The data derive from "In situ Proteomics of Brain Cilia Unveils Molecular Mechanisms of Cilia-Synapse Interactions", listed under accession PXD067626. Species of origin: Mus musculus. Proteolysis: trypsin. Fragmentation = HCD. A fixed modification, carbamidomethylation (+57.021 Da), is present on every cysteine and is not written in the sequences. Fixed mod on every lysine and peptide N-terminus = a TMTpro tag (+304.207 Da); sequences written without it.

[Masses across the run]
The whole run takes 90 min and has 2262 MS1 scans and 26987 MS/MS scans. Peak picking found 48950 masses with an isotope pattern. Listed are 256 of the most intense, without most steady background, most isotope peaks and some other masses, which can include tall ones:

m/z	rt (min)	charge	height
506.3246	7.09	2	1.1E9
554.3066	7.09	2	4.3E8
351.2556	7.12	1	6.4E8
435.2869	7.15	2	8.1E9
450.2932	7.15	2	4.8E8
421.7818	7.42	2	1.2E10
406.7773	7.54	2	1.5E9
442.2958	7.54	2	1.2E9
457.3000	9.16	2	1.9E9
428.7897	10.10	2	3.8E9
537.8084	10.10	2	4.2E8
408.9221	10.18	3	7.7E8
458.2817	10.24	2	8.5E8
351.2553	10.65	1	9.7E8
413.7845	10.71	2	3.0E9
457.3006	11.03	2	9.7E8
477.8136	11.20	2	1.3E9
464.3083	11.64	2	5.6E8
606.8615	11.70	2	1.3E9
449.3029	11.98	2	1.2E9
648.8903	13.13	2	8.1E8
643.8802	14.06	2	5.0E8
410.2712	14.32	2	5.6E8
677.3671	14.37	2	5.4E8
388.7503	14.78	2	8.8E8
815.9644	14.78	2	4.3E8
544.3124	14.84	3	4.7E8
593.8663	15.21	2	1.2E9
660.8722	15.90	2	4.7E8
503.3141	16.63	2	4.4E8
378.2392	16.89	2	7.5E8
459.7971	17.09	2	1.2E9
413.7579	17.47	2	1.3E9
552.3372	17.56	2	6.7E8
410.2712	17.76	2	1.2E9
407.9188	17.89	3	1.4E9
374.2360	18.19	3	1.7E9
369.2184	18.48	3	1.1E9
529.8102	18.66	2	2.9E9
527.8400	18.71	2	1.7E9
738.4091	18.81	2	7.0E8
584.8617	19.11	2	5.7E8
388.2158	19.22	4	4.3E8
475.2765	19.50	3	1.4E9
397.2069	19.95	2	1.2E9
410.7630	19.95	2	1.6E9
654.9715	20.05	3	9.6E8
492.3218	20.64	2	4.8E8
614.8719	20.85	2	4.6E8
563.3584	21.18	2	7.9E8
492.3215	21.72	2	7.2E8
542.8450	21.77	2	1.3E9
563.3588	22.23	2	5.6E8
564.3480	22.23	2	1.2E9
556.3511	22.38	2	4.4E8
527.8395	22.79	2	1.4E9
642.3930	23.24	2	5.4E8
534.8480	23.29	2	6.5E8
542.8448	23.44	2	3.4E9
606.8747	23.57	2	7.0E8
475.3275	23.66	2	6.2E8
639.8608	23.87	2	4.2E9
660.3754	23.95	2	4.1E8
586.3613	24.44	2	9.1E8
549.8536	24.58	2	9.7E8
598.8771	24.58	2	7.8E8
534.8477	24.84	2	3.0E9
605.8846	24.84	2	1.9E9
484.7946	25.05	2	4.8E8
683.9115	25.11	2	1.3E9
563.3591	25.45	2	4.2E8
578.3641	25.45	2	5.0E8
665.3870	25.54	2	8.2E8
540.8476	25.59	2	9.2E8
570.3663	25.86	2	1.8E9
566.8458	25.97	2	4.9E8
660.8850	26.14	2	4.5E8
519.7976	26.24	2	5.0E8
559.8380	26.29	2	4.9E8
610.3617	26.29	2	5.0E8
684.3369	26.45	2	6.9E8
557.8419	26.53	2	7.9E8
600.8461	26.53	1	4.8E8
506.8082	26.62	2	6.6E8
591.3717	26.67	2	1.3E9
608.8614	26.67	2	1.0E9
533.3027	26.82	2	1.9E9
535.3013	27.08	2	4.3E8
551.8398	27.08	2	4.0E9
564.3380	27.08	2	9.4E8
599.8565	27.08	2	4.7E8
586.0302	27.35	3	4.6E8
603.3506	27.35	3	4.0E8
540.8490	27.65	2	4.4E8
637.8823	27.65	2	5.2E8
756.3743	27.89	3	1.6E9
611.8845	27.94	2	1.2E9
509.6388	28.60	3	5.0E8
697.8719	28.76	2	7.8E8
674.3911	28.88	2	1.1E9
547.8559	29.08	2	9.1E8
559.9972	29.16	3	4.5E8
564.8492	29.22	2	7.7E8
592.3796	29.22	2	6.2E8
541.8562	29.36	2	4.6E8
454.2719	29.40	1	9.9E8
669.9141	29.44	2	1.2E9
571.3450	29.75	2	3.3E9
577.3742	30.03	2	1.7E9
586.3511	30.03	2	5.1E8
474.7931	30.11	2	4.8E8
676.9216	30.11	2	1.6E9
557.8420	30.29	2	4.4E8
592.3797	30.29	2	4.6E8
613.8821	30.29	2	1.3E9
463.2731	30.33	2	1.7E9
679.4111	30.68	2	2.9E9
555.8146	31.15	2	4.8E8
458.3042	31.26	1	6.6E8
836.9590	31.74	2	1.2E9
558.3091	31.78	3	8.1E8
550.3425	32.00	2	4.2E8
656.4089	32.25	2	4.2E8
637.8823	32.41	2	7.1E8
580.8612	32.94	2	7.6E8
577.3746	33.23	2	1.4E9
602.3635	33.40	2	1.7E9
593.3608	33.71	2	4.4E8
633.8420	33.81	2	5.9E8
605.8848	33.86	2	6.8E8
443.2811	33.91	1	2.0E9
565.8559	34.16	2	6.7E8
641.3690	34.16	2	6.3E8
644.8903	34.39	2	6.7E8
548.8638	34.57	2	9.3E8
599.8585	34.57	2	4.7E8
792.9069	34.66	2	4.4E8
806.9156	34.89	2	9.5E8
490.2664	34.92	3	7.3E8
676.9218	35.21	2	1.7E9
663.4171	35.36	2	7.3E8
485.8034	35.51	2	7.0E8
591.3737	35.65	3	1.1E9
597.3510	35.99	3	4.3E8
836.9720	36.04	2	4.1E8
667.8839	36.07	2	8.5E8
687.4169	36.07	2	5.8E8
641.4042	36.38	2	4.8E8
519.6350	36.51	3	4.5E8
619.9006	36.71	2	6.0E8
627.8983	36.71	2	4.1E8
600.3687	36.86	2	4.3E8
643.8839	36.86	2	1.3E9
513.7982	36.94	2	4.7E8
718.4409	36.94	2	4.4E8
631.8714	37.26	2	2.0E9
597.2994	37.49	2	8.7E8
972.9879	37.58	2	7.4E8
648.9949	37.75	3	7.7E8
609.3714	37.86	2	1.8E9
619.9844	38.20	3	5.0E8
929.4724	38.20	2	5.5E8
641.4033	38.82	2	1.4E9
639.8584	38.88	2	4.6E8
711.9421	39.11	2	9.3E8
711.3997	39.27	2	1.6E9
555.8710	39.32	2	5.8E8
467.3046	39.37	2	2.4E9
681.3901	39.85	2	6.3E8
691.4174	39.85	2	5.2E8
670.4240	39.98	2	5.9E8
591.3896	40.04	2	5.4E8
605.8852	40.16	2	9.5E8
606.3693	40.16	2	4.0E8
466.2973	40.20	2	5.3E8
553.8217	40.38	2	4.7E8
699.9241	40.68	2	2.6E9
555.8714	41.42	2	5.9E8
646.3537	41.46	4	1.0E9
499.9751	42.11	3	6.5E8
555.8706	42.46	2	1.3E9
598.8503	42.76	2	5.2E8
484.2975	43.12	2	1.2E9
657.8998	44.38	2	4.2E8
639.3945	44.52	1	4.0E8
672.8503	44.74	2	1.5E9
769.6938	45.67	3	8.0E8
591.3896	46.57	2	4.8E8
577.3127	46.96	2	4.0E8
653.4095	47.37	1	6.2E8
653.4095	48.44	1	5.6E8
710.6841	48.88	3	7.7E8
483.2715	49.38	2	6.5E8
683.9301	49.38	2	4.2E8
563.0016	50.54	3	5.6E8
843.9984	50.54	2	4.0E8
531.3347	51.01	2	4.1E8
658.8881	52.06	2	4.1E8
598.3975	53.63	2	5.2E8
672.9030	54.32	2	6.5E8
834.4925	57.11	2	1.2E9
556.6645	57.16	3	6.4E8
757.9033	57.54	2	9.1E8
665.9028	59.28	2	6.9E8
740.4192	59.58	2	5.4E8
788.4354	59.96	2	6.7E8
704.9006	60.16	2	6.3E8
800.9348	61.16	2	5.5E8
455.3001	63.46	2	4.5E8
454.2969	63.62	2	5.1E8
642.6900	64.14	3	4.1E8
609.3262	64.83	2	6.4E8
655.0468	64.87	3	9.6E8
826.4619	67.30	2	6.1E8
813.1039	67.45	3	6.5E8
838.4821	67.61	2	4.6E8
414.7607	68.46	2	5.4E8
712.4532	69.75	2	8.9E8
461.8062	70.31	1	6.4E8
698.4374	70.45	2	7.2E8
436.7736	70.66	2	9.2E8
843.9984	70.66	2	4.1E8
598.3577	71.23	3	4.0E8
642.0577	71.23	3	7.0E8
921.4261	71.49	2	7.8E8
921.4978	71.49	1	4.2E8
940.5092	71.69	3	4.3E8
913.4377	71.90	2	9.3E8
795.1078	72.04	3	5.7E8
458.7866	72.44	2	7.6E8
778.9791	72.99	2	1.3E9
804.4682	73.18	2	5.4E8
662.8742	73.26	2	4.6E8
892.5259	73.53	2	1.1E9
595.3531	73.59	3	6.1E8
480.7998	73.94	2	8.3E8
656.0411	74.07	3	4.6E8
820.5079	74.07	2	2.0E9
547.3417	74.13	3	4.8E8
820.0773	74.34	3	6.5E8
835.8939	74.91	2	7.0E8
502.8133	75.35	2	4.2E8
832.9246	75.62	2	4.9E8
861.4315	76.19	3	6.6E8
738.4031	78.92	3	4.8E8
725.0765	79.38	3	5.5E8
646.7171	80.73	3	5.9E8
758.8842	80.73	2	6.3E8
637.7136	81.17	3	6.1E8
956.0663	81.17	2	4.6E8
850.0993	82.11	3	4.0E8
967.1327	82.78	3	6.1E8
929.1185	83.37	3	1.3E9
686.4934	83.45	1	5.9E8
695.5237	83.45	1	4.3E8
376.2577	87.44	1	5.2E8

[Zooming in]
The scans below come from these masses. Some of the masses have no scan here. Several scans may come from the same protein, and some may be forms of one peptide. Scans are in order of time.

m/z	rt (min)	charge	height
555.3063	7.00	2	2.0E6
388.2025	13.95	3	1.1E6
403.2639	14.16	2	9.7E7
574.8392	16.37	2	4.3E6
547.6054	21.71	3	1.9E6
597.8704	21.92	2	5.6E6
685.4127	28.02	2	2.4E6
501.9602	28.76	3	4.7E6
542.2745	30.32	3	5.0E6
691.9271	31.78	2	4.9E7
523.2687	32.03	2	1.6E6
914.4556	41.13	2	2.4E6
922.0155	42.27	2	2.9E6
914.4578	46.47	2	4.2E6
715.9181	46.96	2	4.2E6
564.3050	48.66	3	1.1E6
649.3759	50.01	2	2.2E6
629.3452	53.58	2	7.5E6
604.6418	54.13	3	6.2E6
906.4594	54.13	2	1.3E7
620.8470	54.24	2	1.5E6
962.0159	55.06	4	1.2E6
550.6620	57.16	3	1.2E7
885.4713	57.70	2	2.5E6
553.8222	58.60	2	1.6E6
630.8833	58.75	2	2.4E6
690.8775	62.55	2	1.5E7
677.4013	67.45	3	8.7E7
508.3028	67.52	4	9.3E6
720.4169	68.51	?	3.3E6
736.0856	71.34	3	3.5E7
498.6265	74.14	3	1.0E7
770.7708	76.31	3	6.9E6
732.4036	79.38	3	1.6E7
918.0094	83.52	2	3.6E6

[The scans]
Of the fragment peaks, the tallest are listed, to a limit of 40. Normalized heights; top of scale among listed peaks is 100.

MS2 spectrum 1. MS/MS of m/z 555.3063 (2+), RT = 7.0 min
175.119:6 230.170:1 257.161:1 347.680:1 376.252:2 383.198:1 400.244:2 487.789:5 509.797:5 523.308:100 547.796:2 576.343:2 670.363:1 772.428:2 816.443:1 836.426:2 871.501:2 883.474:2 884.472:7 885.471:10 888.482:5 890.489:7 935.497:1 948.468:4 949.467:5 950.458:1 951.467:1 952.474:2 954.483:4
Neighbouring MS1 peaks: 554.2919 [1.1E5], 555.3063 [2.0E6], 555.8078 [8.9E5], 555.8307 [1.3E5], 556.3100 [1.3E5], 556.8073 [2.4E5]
Suggested sequence: AGM[+15.9949]NAAVR - moderate
Protein: ATP-dependent 6-phosphofructokinase, muscle type (Pfkm, P47857) (or a close relative), if the peptide is right
Matched peaks:
175.119,y1
257.161,y2-17
376.252,b1
523.308,parent-64^2+
670.363,y7-64
772.428,b6-64
836.426,b6
871.501,b7-64
935.497,b7

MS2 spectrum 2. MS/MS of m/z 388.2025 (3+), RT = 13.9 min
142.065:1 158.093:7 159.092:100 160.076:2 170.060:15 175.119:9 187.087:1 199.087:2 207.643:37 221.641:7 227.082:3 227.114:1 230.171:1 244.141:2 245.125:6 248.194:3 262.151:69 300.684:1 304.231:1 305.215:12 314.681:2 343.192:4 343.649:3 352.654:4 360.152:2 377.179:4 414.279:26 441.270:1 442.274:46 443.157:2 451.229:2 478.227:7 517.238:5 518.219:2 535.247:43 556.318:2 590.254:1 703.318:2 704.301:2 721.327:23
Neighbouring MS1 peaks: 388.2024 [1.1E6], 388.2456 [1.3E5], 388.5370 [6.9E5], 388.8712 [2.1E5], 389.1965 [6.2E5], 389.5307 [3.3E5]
Suggested sequence: HWGTDSR - very strong
Protein: Guanine nucleotide-binding protein G(I)/G(S)/G(T) subunit beta-2 (Gnb2, P62880) (or a close relative)
Matched peaks:
158.093,y1-17
159.092,immonium W
175.119,y1
221.641,b1^2+
244.141,y2-18
245.125,y2-17
262.151,y2
305.215,whole tag
314.681,b2^2+
343.192,b3^2+
352.654,y6-17^2+
360.152,y3-17
377.179,y3
414.279,a1
442.274,b1
451.229,b5^2+
478.227,y4
517.238,y5-18
518.219,y5-17
535.247,y5
703.318,y6-18
704.301,y6-17
721.327,y6

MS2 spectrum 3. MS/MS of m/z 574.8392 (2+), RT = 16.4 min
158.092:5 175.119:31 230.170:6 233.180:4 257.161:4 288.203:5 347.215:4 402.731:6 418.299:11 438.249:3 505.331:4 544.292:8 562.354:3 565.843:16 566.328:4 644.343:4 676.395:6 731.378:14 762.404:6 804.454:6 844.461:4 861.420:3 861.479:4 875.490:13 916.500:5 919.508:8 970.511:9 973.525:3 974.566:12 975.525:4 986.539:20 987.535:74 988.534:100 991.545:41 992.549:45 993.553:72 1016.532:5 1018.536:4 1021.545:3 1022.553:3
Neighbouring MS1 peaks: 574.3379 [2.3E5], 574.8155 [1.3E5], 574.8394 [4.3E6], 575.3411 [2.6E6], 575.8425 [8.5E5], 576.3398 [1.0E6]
Suggested sequence: LSGNQAVR - very strong
Protein: ATP-dependent 6-phosphofructokinase, muscle type (Pfkm, P47857)
Matched peaks:
158.092,y1-17
175.119,y1
257.161,y2-17
418.299,b1
505.331,b2
562.354,b3
566.328,parent-17^2+
644.343,y6
676.395,b4
731.378,y7
804.454,b5
875.490,b6
974.566,b7

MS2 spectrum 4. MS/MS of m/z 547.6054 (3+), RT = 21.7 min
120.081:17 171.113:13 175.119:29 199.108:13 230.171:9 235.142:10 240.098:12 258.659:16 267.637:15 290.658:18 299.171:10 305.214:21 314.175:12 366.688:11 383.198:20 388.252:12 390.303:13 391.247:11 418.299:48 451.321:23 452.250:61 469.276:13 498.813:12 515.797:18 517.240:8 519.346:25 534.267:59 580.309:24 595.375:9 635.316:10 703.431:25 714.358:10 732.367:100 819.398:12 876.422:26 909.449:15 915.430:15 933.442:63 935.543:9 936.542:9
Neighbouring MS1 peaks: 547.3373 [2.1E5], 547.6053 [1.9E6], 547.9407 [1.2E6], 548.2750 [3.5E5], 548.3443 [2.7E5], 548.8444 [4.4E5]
Suggested sequence: M[+15.9949]QQGGSPTPFDR - very strong
Protein: ATP-dependent 6-phosphofructokinase, muscle type (Pfkm, P47857)
Matched peaks:
120.081,immonium F
171.113,internal-PT-28
175.119,y1
199.108,internal-PT
267.637,y4^2+
305.214,whole tag
366.688,y6^2+
452.250,b1
517.240,y4-17
534.267,y4
580.309,b2
635.316,y5
714.358,y6-18
732.367,y6
819.398,y7
876.422,y8
909.449,b6
915.430,y9-18
933.442,y9

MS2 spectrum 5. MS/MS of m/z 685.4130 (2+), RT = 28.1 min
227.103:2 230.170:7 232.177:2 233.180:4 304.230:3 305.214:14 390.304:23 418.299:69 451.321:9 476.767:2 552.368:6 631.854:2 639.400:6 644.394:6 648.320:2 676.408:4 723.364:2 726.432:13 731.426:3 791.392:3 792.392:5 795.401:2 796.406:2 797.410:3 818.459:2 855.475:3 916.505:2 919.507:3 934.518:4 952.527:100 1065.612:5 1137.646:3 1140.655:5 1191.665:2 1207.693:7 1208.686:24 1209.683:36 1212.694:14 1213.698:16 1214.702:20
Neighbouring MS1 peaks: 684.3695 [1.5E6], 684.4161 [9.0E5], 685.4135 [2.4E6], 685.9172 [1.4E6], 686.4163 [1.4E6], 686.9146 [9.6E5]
Suggested sequence: LPESSTK - strong
Protein: NudC domain-containing protein 1 (Nudcd1, Q6PIP5) (or a close relative)
Matched peaks:
227.103,internal-PE
305.214,whole tag
390.304,a1
418.299,b1
451.321,y1
476.767,y6^2+
552.368,y2
639.400,y3
644.394,b3
676.408,parent-18^2+
726.432,y4
731.426,b4
818.459,b5
855.475,y5
919.507,b6
934.518,y6-18
952.527,y6

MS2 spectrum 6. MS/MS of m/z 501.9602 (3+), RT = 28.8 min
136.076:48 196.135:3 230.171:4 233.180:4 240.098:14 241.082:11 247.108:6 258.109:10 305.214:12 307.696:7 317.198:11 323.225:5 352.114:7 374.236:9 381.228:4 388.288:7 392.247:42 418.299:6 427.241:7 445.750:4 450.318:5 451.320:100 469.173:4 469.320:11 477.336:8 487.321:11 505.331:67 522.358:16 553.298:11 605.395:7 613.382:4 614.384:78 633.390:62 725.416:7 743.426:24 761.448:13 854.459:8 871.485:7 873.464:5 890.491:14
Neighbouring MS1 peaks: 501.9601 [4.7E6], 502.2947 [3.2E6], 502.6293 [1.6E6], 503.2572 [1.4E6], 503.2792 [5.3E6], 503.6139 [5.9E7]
Suggested sequence: SLQQEYK - very strong
Protein: Focal adhesion kinase 1 (Ptk2, P34152)
Matched peaks:
136.076,immonium Y
240.098,internal-QE-18
258.109,internal-QE
305.214,whole tag
307.696,y2^2+
392.247,b1
427.241,y4-18^2+
451.320,y1
477.336,a2
487.321,b2-18
505.331,b2
605.395,a3
614.384,y2
633.390,b3
725.416,y3-18
743.426,y3
761.448,b4
854.459,y4-17
871.485,y4
873.464,b5-17
890.491,b5

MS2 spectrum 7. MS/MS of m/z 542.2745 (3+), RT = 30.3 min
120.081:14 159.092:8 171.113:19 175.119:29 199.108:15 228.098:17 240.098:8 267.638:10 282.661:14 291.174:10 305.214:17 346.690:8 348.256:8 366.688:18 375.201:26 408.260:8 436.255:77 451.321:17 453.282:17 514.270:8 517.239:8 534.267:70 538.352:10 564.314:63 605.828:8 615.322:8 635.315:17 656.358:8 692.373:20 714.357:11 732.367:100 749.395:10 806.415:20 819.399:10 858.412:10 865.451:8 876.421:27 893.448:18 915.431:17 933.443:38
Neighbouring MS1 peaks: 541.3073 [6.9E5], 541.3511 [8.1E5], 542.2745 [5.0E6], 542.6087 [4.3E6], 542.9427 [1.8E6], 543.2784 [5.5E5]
Compared with scan 4, this peptide measures about 15.99 Da lighter. Recurring here: scan 4's y4, y4^2+, y5, y6, y6^2+, y7, y8 and y9. Shifted by that mass: scan 4's b1 to 436.255, b2 to 564.314, b6 to 893.448.
Suggested sequence: MQQGGSPTPFDR - very strong
Protein: ATP-dependent 6-phosphofructokinase, muscle type (Pfkm, P47857)
Matched peaks:
120.081,immonium F
171.113,internal-PT-28
175.119,y1
199.108,internal-PT
267.638,y4^2+
305.214,whole tag
366.688,y6^2+
408.260,a1
436.255,b1
517.239,y4-17
534.267,y4
564.314,b2
635.315,y5
692.373,b3
714.357,y6-18
732.367,y6
749.395,b4
806.415,b5
819.399,y7
858.412,y8-18
865.451,a6
876.421,y8
893.448,b6
915.431,y9-18
933.443,y9

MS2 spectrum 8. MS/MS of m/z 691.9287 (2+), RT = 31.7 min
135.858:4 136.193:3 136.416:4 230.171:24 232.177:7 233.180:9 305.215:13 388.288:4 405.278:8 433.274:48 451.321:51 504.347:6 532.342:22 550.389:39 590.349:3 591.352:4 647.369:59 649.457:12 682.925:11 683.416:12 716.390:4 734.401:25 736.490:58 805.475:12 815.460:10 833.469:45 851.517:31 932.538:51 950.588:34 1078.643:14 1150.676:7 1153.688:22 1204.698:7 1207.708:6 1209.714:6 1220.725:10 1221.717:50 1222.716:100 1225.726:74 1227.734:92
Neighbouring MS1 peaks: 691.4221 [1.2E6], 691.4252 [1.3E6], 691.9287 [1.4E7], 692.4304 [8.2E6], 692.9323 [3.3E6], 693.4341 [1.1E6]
Suggested sequence: QVDSVVK - very strong
Protein: Receptor expression-enhancing protein (Reep5, G3X8R0)
Matched peaks:
305.215,whole tag
405.278,a1
433.274,b1
451.321,y1
504.347,a2
532.342,b2
550.389,y2
647.369,b3
649.457,y3
682.925,parent-18^2+
683.416,parent-17^2+
716.390,b4-18
734.401,b4
736.490,y4
805.475,a5
815.460,b5-18
833.469,b5
851.517,y5
932.538,b6
950.588,y6

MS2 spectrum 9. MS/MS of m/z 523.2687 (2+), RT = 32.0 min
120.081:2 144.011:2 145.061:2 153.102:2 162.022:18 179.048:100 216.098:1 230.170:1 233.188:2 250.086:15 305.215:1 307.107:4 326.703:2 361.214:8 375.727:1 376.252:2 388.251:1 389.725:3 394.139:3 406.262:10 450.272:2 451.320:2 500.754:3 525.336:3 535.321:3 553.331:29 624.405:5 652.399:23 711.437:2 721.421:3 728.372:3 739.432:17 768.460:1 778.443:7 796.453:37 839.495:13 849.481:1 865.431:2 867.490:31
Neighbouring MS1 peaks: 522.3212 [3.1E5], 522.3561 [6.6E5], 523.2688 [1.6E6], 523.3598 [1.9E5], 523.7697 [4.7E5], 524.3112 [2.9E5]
Suggested sequence: TFVSGAC - very strong
Protein: Guanine nucleotide-binding protein G(I)/G(S)/G(T) subunit beta-2 (Gnb2, P62880) (or a close relative)
Matched peaks:
120.081,immonium F
145.061,internal-SG
179.048,y1
216.098,internal-SGA
250.086,y2
305.215,whole tag
307.107,y3
394.139,y4
406.262,b1
525.336,a2
535.321,b2-18
553.331,b2
624.405,a3
652.399,b3
711.437,a4
721.421,b4-18
739.432,b4
768.460,a5
778.443,b5-18
796.453,b5
839.495,a6
849.481,b6-18
867.490,b6

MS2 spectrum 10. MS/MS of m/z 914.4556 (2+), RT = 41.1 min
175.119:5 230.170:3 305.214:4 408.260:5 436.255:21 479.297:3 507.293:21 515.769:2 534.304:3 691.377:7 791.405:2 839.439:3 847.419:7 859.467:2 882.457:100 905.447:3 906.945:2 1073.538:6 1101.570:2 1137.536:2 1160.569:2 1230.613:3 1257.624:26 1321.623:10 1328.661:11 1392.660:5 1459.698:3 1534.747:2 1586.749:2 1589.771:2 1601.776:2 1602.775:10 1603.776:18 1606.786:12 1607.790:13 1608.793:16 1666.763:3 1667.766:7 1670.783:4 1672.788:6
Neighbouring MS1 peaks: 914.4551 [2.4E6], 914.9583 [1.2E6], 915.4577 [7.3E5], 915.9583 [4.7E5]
Suggested sequence: MAPSPANGAEM[+15.9949]LYR - very strong
Protein: Receptor expression-enhancing protein (Reep5, G3X8R0)
Matched peaks:
175.119,y1
305.214,whole tag
408.260,a1
436.255,b1
479.297,a2
507.293,b2
534.304,y4-64
691.377,b4
791.405,y7-64
859.467,b6
882.457,parent-64^2+
905.447,parent-18^2+
1073.538,y10-64
1101.570,b9
1137.536,y10
1160.569,y11-64
1230.613,b10
1257.624,y12-64
1321.623,y12
1328.661,y13-64
1392.660,y13

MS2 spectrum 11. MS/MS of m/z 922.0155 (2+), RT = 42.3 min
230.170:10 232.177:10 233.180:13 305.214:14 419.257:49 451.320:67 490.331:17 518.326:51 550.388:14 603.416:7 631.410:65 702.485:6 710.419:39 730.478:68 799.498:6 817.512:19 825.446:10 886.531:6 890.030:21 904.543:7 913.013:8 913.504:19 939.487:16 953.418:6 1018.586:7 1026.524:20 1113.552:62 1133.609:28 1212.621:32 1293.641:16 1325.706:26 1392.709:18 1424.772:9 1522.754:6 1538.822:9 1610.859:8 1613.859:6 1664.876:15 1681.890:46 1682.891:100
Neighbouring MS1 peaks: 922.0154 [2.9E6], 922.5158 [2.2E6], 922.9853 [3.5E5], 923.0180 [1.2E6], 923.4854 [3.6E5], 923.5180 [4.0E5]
Suggested sequence: NVLVSSNDCVK - very strong
Protein: Focal adhesion kinase 1 (Ptk2, P34152)
Matched peaks:
305.214,whole tag
419.257,b1
451.320,y1
490.331,a2
518.326,b2
550.388,y2
603.416,a3
631.410,b3
702.485,a4
710.419,y3
730.478,b4
799.498,b5-18
817.512,b5
825.446,y4
886.531,b6-18
904.543,b6
913.013,parent-18^2+
913.504,parent-17^2+
939.487,y5
1018.586,b7
1026.524,y6
1113.552,y7
1133.609,b8
1212.621,y8
1293.641,b9
1325.706,y9
1392.709,b10
1424.772,y10

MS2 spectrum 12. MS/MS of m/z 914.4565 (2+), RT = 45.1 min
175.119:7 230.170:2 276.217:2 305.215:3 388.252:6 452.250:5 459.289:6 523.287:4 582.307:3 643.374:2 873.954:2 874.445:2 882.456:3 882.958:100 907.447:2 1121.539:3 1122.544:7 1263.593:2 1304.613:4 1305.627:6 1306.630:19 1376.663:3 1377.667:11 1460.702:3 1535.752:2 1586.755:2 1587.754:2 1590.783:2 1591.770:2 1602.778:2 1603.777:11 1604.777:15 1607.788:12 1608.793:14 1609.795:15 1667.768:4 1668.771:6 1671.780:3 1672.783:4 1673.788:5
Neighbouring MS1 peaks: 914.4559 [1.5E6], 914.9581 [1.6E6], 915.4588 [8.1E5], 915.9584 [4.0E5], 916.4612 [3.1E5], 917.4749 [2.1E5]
Suggested sequence: M[+15.9949]APSPANGAEMLYR - strong
Protein: Receptor expression-enhancing protein (Reep5, G3X8R0)
Matched peaks:
175.119,y1
305.215,whole tag
452.250,b1
459.289,b2-64
523.287,b2
582.307,y4
643.374,b4-64
882.456,parent-64^2+
1121.539,y10
1305.627,y12
1376.663,y13

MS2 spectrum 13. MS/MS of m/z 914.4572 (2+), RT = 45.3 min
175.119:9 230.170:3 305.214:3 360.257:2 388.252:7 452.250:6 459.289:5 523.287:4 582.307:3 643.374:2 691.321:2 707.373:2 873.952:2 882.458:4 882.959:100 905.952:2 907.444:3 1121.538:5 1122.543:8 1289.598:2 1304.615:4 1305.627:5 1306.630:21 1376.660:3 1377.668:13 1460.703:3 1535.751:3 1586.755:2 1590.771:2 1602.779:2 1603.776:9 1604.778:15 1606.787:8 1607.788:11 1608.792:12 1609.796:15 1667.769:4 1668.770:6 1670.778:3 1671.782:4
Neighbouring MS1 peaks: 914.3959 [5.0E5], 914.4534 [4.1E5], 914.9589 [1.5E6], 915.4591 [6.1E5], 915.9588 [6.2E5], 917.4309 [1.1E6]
Same precursor as scan 12 and at about the same time. Recurring here: that scan's b1, b2, y1, y4, y10, y12 and y13.
Suggested sequence: M[+15.9949]APSPANGAEMLYR - strong
Protein: Receptor expression-enhancing protein (Reep5, G3X8R0)
Matched peaks:
175.119,y1
305.214,whole tag
452.250,b1
459.289,b2-64
523.287,b2
582.307,y4
643.374,b4-64
707.373,b4
882.458,parent-64^2+
905.952,parent-17^2+
1121.538,y10
1305.627,y12
1376.660,y13

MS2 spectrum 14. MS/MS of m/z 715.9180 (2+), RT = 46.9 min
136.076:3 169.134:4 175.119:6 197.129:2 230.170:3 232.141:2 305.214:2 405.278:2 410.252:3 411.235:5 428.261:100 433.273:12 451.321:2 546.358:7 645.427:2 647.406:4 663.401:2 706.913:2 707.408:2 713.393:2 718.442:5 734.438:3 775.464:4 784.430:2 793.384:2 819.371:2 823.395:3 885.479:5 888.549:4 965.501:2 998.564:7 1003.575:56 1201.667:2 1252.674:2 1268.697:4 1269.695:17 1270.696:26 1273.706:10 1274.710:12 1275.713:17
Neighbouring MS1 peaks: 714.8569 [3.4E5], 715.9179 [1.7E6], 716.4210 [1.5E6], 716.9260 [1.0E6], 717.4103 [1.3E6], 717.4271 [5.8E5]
Suggested sequence: QITAGLDPVGR - very strong
Protein: Guanine nucleotide-binding protein G(I)/G(S)/G(T) subunit beta-2 (Gnb2, P62880)
Matched peaks:
169.134,internal-PV-28
175.119,y1
197.129,internal-PV
232.141,y2
305.214,whole tag
405.278,a1
410.252,y4-18
411.235,y4-17
428.261,y4
433.273,b1
546.358,b2
647.406,b3
706.913,parent-18^2+
707.408,parent-17^2+
713.393,y7
718.442,b4
775.464,b5
784.430,y8
885.479,y9
888.549,b6
998.564,y10
1003.575,b7

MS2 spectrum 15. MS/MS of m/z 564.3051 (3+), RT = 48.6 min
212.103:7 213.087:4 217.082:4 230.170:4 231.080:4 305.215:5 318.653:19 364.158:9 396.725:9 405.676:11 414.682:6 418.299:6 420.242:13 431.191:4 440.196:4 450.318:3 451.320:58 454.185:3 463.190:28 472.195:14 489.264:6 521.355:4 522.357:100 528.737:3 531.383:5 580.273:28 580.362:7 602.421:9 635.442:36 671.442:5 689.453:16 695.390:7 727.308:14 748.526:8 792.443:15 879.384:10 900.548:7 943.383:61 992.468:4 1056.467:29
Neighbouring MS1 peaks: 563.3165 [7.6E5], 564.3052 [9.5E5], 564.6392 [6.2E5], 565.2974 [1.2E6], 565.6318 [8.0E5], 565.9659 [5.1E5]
Suggested sequence: N[+0.9840]CM[+15.9949]TDLLAK - very strong
Protein: Receptor expression-enhancing protein (Reep5, G3X8R0)
Matched peaks:
217.082,internal-TD
305.215,whole tag
420.242,b1
451.320,y1
522.357,y2
580.273,b2
635.442,y3
727.308,b3
748.526,y4
879.384,b5-64
943.383,b5
992.468,b6-64
1056.467,b6

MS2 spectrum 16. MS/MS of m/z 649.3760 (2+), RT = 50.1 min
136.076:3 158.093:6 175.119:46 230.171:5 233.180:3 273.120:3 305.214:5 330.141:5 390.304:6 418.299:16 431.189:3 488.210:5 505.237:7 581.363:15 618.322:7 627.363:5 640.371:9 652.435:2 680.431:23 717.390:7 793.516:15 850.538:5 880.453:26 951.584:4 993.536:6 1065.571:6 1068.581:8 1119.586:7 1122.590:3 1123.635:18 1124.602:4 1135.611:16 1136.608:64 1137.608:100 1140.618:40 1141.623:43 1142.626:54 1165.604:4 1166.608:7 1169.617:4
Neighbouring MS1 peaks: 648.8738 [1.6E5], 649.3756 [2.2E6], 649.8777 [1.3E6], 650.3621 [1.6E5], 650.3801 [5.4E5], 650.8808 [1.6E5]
Suggested sequence: LYVIGTGDR - very strong
Protein: NudC domain-containing protein 1 (Nudcd1, Q6PIP5)
Matched peaks:
136.076,immonium Y
158.093,y1-17
175.119,y1
273.120,y2-17
305.214,whole tag
330.141,y3-17
390.304,a1
418.299,b1
431.189,y4-17
488.210,y5-17
505.237,y5
581.363,b2
618.322,y6
640.371,parent-18^2+
652.435,a3
680.431,b3
717.390,y7
793.516,b4
850.538,b5
880.453,y8
951.584,b6
1123.635,b8

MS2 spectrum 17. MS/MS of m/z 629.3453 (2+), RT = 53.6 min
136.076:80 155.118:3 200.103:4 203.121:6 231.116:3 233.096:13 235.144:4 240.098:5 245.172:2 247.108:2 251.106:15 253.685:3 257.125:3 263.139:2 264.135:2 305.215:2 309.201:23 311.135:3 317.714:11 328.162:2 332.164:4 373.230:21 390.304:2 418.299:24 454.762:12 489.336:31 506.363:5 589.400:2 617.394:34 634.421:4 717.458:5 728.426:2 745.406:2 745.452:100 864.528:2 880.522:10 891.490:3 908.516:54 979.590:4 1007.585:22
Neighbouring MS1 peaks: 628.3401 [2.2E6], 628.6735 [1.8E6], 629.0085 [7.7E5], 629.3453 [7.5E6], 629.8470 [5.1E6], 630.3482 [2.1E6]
Suggested sequence: LAQQYVMT - very strong
Protein: Focal adhesion kinase 1 (Ptk2, P34152)
Matched peaks:
136.076,immonium Y
200.103,internal-AQ
203.121,internal-VM-28
231.116,internal-VM
233.096,y2-18
235.144,internal-YV-28
251.106,y2
257.125,internal-QQ
263.139,internal-YV
305.215,whole tag
328.162,internal-AQQ
332.164,y3-18
390.304,a1
418.299,b1
489.336,b2
589.400,a3
617.394,b3
717.458,a4
728.426,b4-17
745.452,b4
880.522,a5
891.490,b5-17
908.516,b5
979.590,a6
1007.585,b6

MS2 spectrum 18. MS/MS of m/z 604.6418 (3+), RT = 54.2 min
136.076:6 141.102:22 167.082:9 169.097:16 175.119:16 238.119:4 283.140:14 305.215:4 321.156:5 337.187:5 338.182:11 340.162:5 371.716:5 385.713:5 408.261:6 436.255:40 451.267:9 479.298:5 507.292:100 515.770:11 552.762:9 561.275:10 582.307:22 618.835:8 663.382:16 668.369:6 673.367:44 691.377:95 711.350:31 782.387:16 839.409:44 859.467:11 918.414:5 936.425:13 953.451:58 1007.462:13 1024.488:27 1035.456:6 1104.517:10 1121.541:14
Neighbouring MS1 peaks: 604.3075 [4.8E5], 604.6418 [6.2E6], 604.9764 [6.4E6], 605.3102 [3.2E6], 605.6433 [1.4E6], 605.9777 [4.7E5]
Compared with scan 10, this peptide measures about 15.99 Da lighter. Recurring here: that scan's b1, b2, b4, b6 and y1. Shifted by that mass: that scan's y10 to 1121.541.
Suggested sequence: MAPSPANGAEMLYR - very strong
Protein: Receptor expression-enhancing protein (Reep5, G3X8R0)
Matched peaks:
136.076,immonium Y
141.102,internal-AP-28
169.097,internal-AP
175.119,y1
283.140,y4-17^2+
305.215,whole tag
321.156,y2-17
338.182,y2
340.162,internal-PANG
408.261,a1
436.255,b1
451.267,y3
479.298,a2
507.292,b2
552.762,y10-17^2+
561.275,y10^2+
582.307,y4
663.382,a4
673.367,b4-18
691.377,b4
711.350,y5
782.387,y6
839.409,y7
859.467,b6
936.425,y8-17
953.451,y8
1007.462,y9-17
1024.488,y9
1104.517,y10-17
1121.541,y10

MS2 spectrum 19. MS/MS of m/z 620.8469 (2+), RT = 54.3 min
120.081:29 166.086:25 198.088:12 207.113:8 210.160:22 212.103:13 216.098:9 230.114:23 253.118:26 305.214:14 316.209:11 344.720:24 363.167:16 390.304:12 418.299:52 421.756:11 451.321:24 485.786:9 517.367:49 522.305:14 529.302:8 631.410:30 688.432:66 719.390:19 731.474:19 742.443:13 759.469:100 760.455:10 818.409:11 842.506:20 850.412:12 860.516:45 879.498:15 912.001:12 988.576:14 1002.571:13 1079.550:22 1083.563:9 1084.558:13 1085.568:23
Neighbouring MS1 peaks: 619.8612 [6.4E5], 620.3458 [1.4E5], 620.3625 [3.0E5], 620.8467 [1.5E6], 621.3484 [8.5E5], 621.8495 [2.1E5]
Suggested sequence: LVNGATQSF - very strong
Protein: Focal adhesion kinase 1 (Ptk2, P34152)
Matched peaks:
120.081,immonium F
166.086,y1
198.088,internal-QS-18
212.103,internal-TQ-18
216.098,internal-QS
230.114,internal-TQ
253.118,y2
305.214,whole tag
363.167,y3-18
390.304,a1
418.299,b1
517.367,b2
631.410,b3
688.432,b4
731.474,a5
742.443,b5-17
759.469,b5
842.506,b6-18
860.516,b6
988.576,b7

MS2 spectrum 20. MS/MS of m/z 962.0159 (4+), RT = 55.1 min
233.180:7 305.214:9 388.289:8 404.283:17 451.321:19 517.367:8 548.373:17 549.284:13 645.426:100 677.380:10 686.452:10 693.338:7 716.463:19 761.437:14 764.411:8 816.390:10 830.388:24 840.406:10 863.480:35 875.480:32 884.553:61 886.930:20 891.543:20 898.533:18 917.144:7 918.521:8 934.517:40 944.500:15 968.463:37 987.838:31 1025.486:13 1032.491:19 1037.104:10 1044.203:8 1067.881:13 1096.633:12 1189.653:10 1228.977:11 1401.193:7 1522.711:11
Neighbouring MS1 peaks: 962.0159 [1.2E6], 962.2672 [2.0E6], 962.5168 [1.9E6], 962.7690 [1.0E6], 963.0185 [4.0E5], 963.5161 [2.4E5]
Suggested sequence: EDGSFQGPTGNQHIYQPVGKPDPAAPPK - very strong
Protein: Focal adhesion kinase 1 (Ptk2, P34152)
Matched peaks:
305.214,whole tag
451.321,y1
548.373,y2
549.284,b2
645.426,y3
686.452,internal-PVGK
693.338,b4
716.463,y4
830.388,b13^2+
840.406,b5
884.553,y6
886.930,b14^2+
891.543,y12^2+
898.533,internal-PVGKPD
917.144,b20^3+
968.463,b6
987.838,b22^3+
1025.486,b7
1032.491,b16^2+
1037.104,y14^2+
1096.633,y8
1522.711,b12

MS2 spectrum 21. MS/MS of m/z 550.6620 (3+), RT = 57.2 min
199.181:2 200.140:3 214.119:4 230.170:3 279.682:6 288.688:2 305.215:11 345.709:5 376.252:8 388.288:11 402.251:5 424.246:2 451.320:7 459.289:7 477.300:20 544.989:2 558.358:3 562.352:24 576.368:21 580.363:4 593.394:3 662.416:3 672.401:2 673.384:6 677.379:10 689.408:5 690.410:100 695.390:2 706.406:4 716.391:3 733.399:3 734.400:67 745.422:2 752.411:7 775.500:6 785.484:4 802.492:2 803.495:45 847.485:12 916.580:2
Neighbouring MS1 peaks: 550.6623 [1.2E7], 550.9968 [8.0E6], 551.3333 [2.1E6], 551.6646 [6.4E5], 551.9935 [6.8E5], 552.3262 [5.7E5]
Suggested sequence: unknown

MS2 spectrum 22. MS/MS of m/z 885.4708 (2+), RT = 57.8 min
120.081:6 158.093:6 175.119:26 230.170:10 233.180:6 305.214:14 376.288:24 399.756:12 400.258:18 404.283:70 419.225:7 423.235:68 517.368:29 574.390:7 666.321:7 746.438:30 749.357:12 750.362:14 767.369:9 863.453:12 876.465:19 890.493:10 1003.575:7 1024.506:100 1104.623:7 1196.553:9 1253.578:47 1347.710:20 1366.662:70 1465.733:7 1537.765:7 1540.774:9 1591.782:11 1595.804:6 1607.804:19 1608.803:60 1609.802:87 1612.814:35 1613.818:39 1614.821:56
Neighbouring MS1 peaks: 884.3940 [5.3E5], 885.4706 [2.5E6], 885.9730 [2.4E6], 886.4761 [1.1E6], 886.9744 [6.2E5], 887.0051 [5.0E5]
Suggested sequence: VIGGDGSLTGADTFR - very strong
Protein: ATP-dependent 6-phosphofructokinase, muscle type (Pfkm, P47857)
Matched peaks:
120.081,immonium F
158.093,y1-17
175.119,y1
305.214,whole tag
376.288,a1
404.283,b1
423.235,y3
517.368,b2
574.390,b3
666.321,y6
746.438,b5
749.357,y7-18
767.369,y7
876.465,parent-18^2+
890.493,b7
1003.575,b8
1024.506,y10
1104.623,b9
1196.553,y12
1253.578,y13
1347.710,b12
1366.662,y14

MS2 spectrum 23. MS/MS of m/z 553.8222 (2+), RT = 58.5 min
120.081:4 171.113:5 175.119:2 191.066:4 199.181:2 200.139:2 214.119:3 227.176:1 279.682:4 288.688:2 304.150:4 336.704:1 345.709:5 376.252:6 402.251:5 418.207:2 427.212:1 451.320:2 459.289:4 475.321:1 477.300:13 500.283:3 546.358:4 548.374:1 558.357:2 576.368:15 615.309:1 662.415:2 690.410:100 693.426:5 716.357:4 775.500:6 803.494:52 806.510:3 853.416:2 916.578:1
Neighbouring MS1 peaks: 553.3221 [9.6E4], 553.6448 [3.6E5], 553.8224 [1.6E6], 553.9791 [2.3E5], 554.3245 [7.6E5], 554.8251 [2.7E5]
Suggested sequence: ATVNLLGD - very strong
Protein: Receptor expression-enhancing protein (Reep5, G3X8R0)
Matched peaks:
171.113,internal-LG
191.066,y2
199.181,internal-LL-28
214.119,internal-VN
227.176,internal-LL
304.150,y3
376.252,b1
459.289,b2-18
477.300,b2
548.374,a3
558.357,b3-18
576.368,b3
662.415,a4
690.410,b4
775.500,a5
803.494,b5
916.578,b6

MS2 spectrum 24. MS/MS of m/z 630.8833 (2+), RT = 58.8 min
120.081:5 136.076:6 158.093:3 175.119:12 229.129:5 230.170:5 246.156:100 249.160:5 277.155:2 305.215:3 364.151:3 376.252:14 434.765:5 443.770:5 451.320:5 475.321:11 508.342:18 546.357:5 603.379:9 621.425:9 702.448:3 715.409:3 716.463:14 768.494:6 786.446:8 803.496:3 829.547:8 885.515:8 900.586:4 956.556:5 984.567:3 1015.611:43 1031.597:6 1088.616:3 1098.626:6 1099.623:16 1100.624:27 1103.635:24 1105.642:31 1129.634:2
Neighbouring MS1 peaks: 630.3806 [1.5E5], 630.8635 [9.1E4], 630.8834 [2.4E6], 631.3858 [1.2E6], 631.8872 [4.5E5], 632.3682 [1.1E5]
Suggested sequence: AVAGLLADAR - very strong
Protein: Proteasome subunit alpha type-3 (Psma3, O70435)
Matched peaks:
158.093,y1-17
175.119,y1
229.129,y2-17
246.156,y2
305.215,whole tag
376.252,b1
475.321,b2
546.357,b3
603.379,b4
715.409,y7
716.463,b5
786.446,y8
829.547,b6
885.515,y9
900.586,b7
1015.611,b8

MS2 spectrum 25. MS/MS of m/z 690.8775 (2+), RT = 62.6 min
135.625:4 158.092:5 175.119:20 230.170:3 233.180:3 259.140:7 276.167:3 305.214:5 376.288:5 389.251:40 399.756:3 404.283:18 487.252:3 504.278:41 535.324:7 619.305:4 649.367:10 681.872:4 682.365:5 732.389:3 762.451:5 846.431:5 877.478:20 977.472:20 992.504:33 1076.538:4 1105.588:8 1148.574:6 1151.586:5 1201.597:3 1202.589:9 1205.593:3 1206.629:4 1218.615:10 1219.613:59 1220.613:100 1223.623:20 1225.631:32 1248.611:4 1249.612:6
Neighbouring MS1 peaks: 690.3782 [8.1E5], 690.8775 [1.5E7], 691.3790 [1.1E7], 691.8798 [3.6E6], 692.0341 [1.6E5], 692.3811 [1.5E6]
Suggested sequence: VMNLDDLTR - very strong
Protein: Guanylate cyclase soluble subunit beta-1 (Gucy1b1, O54865)
Matched peaks:
158.092,y1-17
175.119,y1
259.140,y2-17
276.167,y2
305.214,whole tag
376.288,a1
389.251,y3
404.283,b1
487.252,y4-17
504.278,y4
535.324,b2
619.305,y5
649.367,b3
681.872,parent-18^2+
682.365,parent-17^2+
732.389,y6
762.451,b4
846.431,y7
877.478,b5
977.472,y8
992.504,b6
1105.588,b7
1206.629,b8

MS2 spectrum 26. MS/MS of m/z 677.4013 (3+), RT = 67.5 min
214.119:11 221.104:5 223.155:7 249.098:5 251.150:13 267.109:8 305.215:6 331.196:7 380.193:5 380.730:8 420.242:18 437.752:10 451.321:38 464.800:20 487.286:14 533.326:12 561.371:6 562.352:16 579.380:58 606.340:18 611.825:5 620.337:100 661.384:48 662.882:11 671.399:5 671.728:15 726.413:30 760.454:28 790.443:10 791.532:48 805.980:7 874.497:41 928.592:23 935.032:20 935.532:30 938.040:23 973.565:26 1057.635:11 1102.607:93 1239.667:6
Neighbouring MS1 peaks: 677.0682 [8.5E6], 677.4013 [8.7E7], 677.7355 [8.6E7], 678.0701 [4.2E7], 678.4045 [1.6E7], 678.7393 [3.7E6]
Suggested sequence: DLQVNVEHLVQK - very strong
Protein: ATP-dependent 6-phosphofructokinase, muscle type (Pfkm, P47857)
Matched peaks:
214.119,internal-VN
223.155,internal-HL-28
249.098,internal-EH-18
251.150,internal-HL
267.109,internal-EH
305.215,whole tag
380.193,internal-EHL
420.242,b1
451.321,y1
464.800,y5^2+
533.326,b2
561.371,y2-18
562.352,y2-17
579.380,y2
611.825,b8-17^2+
620.337,b8^2+
661.384,b3
671.399,parent-18^3+
671.728,parent-17^3+
726.413,b10^2+
760.454,b4
790.443,b11^2+
791.532,y4
805.980,y11^2+
874.497,b5
928.592,y5
973.565,b6
1057.635,y6
1102.607,b7
1239.667,b8

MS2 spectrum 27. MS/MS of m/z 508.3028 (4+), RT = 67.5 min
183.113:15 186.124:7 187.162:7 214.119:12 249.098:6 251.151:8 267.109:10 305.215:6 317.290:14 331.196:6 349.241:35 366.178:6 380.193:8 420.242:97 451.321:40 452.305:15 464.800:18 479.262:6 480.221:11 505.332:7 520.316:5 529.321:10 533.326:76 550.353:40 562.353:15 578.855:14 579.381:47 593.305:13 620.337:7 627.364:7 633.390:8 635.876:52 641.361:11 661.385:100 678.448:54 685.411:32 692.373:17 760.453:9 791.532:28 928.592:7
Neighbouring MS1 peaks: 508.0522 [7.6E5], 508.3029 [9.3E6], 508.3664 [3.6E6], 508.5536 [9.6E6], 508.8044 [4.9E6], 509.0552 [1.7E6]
Same neutral mass as scan 26, at another charge and at about the same time. The peaks in common include that scan's b3, b4, b8^2+, y1, y2, y4, y5 and y5^2+.
Suggested sequence: DLQVNVEHLVQK - very strong
Protein: ATP-dependent 6-phosphofructokinase, muscle type (Pfkm, P47857)
Matched peaks:
186.124,internal-VN-28
214.119,internal-VN
249.098,internal-EH-18
251.151,internal-HL
267.109,internal-EH
305.215,whole tag
366.178,internal-VEH
380.193,internal-EHL
420.242,b1
451.321,y1
464.800,y5^2+
479.262,internal-VEHL
480.221,internal-NVEH
505.332,a2
520.316,y6-18^2+
529.321,y6^2+
533.326,b2
562.353,y2-17
578.855,y7^2+
579.381,y2
620.337,b8^2+
627.364,y8-17^2+
633.390,a3
635.876,y8^2+
661.385,b3
678.448,y3
685.411,y9^2+
760.453,b4
791.532,y4
928.592,y5

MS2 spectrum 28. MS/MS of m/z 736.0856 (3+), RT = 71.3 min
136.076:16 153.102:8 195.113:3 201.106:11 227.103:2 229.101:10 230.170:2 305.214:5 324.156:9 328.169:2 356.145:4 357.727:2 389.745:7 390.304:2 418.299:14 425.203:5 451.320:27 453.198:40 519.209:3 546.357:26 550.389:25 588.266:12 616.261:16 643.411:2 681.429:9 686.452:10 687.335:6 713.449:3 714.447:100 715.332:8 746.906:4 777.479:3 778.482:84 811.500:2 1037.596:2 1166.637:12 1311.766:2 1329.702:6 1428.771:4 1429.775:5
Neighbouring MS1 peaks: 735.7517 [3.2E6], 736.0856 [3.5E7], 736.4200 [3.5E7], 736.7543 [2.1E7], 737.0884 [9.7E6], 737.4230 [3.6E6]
Suggested sequence: IQPAPPEEYVPMVK - very strong
Protein: Focal adhesion kinase 1 (Ptk2, P34152)
Matched peaks:
136.076,immonium Y
195.113,internal-PP
201.106,internal-PM-28
227.103,internal-PE
229.101,internal-PM
305.214,whole tag
324.156,internal-PPE
328.169,internal-VPM
356.145,internal-PEE
389.745,y4^2+
390.304,a1
418.299,b1
451.320,y1
453.198,internal-PPEE
519.209,internal-PEEY
546.357,b2
550.389,y2
616.261,internal-PPEEY
643.411,b3
681.429,y3
686.452,a4
714.447,b4
715.332,internal-PPEEYV
746.906,y10^2+
778.482,y4
811.500,b5
1037.596,b7
1166.637,b8
1329.702,b9
1428.771,b10
1429.775,b10 isotope

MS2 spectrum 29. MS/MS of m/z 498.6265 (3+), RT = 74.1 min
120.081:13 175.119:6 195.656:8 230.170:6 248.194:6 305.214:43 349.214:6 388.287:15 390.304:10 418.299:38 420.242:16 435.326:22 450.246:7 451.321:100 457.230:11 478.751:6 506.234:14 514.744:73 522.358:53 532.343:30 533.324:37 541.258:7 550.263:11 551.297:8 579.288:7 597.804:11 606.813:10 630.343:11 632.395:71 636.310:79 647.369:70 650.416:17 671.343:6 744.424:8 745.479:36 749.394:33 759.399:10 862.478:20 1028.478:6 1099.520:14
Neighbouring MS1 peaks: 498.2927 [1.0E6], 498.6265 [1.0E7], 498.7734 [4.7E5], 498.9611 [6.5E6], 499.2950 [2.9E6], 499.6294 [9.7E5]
Suggested sequence: DLVLLGEQFR - very strong
Protein: Guanylate cyclase soluble subunit beta-1 (Gucy1b1, O54865)
Matched peaks:
120.081,immonium F
175.119,y1
305.214,whole tag
420.242,b1
450.246,y3
533.324,b2
579.288,y4
632.395,b3
636.310,y5
745.479,b4
749.394,y6
862.478,y7

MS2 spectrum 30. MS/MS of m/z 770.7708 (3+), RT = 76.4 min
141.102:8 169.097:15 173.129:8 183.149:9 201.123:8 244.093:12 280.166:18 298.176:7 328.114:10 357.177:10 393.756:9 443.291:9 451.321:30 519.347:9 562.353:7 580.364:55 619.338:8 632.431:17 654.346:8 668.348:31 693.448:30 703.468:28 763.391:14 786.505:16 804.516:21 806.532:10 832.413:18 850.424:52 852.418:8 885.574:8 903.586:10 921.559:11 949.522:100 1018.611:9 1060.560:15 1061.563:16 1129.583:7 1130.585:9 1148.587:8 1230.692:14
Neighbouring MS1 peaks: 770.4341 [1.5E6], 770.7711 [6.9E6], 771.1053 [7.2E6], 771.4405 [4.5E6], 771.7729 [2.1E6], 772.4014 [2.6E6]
Suggested sequence: TLLATVDETIPALPASTHR - strong
Protein: Focal adhesion kinase 1 (Ptk2, P34152)
Matched peaks:
357.177,internal-PAST
519.347,b2
632.431,b3
668.348,y6
703.468,b4
786.505,b5-18
804.516,b5
885.574,b6-18
903.586,b6
949.522,y9
1018.611,b7
1230.692,b9-18

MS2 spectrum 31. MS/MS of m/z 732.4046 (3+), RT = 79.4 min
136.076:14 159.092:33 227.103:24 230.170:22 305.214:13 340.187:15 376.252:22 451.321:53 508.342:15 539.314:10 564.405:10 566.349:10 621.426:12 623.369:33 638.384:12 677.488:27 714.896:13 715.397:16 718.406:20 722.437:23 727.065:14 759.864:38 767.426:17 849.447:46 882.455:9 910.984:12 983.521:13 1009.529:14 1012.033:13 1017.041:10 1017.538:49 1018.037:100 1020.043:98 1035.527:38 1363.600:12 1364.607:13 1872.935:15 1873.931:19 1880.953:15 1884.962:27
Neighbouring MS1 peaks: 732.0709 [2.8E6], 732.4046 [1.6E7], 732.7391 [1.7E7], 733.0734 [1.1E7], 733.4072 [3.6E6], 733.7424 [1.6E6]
Suggested sequence: NEGLMWPELVVGDK - very strong
Protein: NudC domain-containing protein 1 (Nudcd1, Q6PIP5)
Matched peaks:
159.092,immonium W
305.214,whole tag
340.187,internal-PEL
451.321,y1
566.349,y2
623.369,y3
718.406,b4
722.437,y4
849.447,b5
1035.527,b6

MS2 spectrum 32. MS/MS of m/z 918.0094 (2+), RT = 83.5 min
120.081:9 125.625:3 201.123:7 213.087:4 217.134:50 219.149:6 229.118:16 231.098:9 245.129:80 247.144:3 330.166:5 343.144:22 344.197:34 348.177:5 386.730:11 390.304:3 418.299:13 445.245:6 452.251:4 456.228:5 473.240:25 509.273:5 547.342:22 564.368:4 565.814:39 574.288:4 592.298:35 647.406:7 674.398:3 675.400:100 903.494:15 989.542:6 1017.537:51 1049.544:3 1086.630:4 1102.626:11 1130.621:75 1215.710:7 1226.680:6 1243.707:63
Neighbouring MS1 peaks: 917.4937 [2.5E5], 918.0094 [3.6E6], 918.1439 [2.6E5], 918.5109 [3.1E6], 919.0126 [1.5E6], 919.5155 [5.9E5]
Suggested sequence: LEQPMNLIPFVET - strong
Protein: Citramalyl-CoA lyase, mitochondrial (Clybl, Q8R4N0)
Matched peaks:
120.081,immonium F
201.123,internal-VE-28
217.134,internal-PF-28
219.149,internal-FV-28
229.118,internal-VE
231.098,y2-18
245.129,internal-PF
247.144,internal-FV
330.166,y3-18
343.144,internal-PMN
344.197,internal-PFV
348.177,y3
390.304,a1
418.299,b1
456.228,internal-PMNL
473.240,internal-PFVE
547.342,b2
574.288,y5-18
592.298,y5
647.406,a3
675.400,b3
903.494,b5
989.542,a6
1017.537,b6
1102.626,a7
1130.621,b7
1215.710,a8
1226.680,b8-17
1243.707,b8

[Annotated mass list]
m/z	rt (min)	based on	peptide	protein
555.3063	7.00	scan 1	AGM[+15.9949]NAAVR (uncertain)	Pfkm (or a close relative), if the peptide is right
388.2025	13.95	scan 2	HWGTDSR	Gnb2 (or a close relative)
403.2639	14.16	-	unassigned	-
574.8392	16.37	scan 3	LSGNQAVR	Pfkm
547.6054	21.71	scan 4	M[+15.9949]QQGGSPTPFDR	Pfkm
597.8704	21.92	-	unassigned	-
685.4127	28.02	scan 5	LPESSTK	Nudcd1 (or a close relative)
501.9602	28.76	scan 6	SLQQEYK	Ptk2
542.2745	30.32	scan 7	MQQGGSPTPFDR	Pfkm
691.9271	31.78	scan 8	QVDSVVK	Reep5
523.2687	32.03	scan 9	TFVSGAC	Gnb2 (or a close relative)
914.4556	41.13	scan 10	MAPSPANGAEM[+15.9949]LYR	Reep5
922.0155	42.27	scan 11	NVLVSSNDCVK	Ptk2
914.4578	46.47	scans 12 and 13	M[+15.9949]APSPANGAEMLYR	Reep5
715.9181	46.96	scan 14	QITAGLDPVGR	Gnb2
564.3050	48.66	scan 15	N[+0.9840]CM[+15.9949]TDLLAK	Reep5
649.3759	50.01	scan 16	LYVIGTGDR	Nudcd1
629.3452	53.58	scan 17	LAQQYVMT	Ptk2
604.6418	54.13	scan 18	MAPSPANGAEMLYR	Reep5
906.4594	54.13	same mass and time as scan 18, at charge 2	MAPSPANGAEMLYR	Reep5
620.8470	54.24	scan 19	LVNGATQSF	Ptk2
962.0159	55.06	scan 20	EDGSFQGPTGNQHIYQPVGKPDPAAPPK	Ptk2
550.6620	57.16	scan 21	unassigned	-
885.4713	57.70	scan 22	VIGGDGSLTGADTFR	Pfkm
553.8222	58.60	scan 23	ATVNLLGD	Reep5
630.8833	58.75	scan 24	AVAGLLADAR	Psma3
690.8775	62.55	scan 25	VMNLDDLTR	Gucy1b1
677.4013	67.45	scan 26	DLQVNVEHLVQK	Pfkm
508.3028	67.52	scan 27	DLQVNVEHLVQK	Pfkm
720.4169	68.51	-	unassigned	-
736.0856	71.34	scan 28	IQPAPPEEYVPMVK	Ptk2
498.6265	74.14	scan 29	DLVLLGEQFR	Gucy1b1
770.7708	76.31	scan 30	TLLATVDETIPALPASTHR	Ptk2
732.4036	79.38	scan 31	NEGLMWPELVVGDK	Nudcd1
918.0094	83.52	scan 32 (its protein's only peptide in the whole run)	LEQPMNLIPFVET	Clybl (rests on one peptide)

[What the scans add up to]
- Scans 2, 9 and 14: 3 peptides of Guanine nucleotide-binding protein G(I)/G(S)/G(T) subunit beta-2 (Gnb2, P62880). These scans cover residues 32-42, 62-68 and 198-204 of its 340 residues. 2 of the peptides could also come from a close relative.
- Scans 3, 4, 7, 22, 26 and 27: 4 peptides of ATP-dependent 6-phosphofructokinase, muscle type (Pfkm, P47857). These scans cover residues 115-129, 338-345, 604-615 and 662-673 of its 780 residues. Scan 1 may belong here too.
- Scans 5, 16 and 31: 3 peptides of NudC domain-containing protein 1 (Nudcd1, Q6PIP5). These scans cover residues 135-143, 292-298 and 351-364 of its 582 residues. 1 of the peptides could also come from a close relative.
- Scans 6, 11, 17, 19, 20, 28 and 30: 7 peptides of Focal adhesion kinase 1 (Ptk2, P34152). These scans cover residues 350-358, 551-561, 847-874, 942-955, 963-981 and 1003-1017 of its 1052 residues.
- Scans 8, 10, 12, 13, 15, 18 and 23: 4 peptides of Receptor expression-enhancing protein (Reep5, G3X8R0). These scans cover residues 17-25, 125-138, 151-157 and 177-184 of its 189 residues.
- Scans 25 and 29: 2 peptides of Guanylate cyclase soluble subunit beta-1 (Gucy1b1, O54865). These scans cover residues 327-335 and 351-360 of its 620 residues.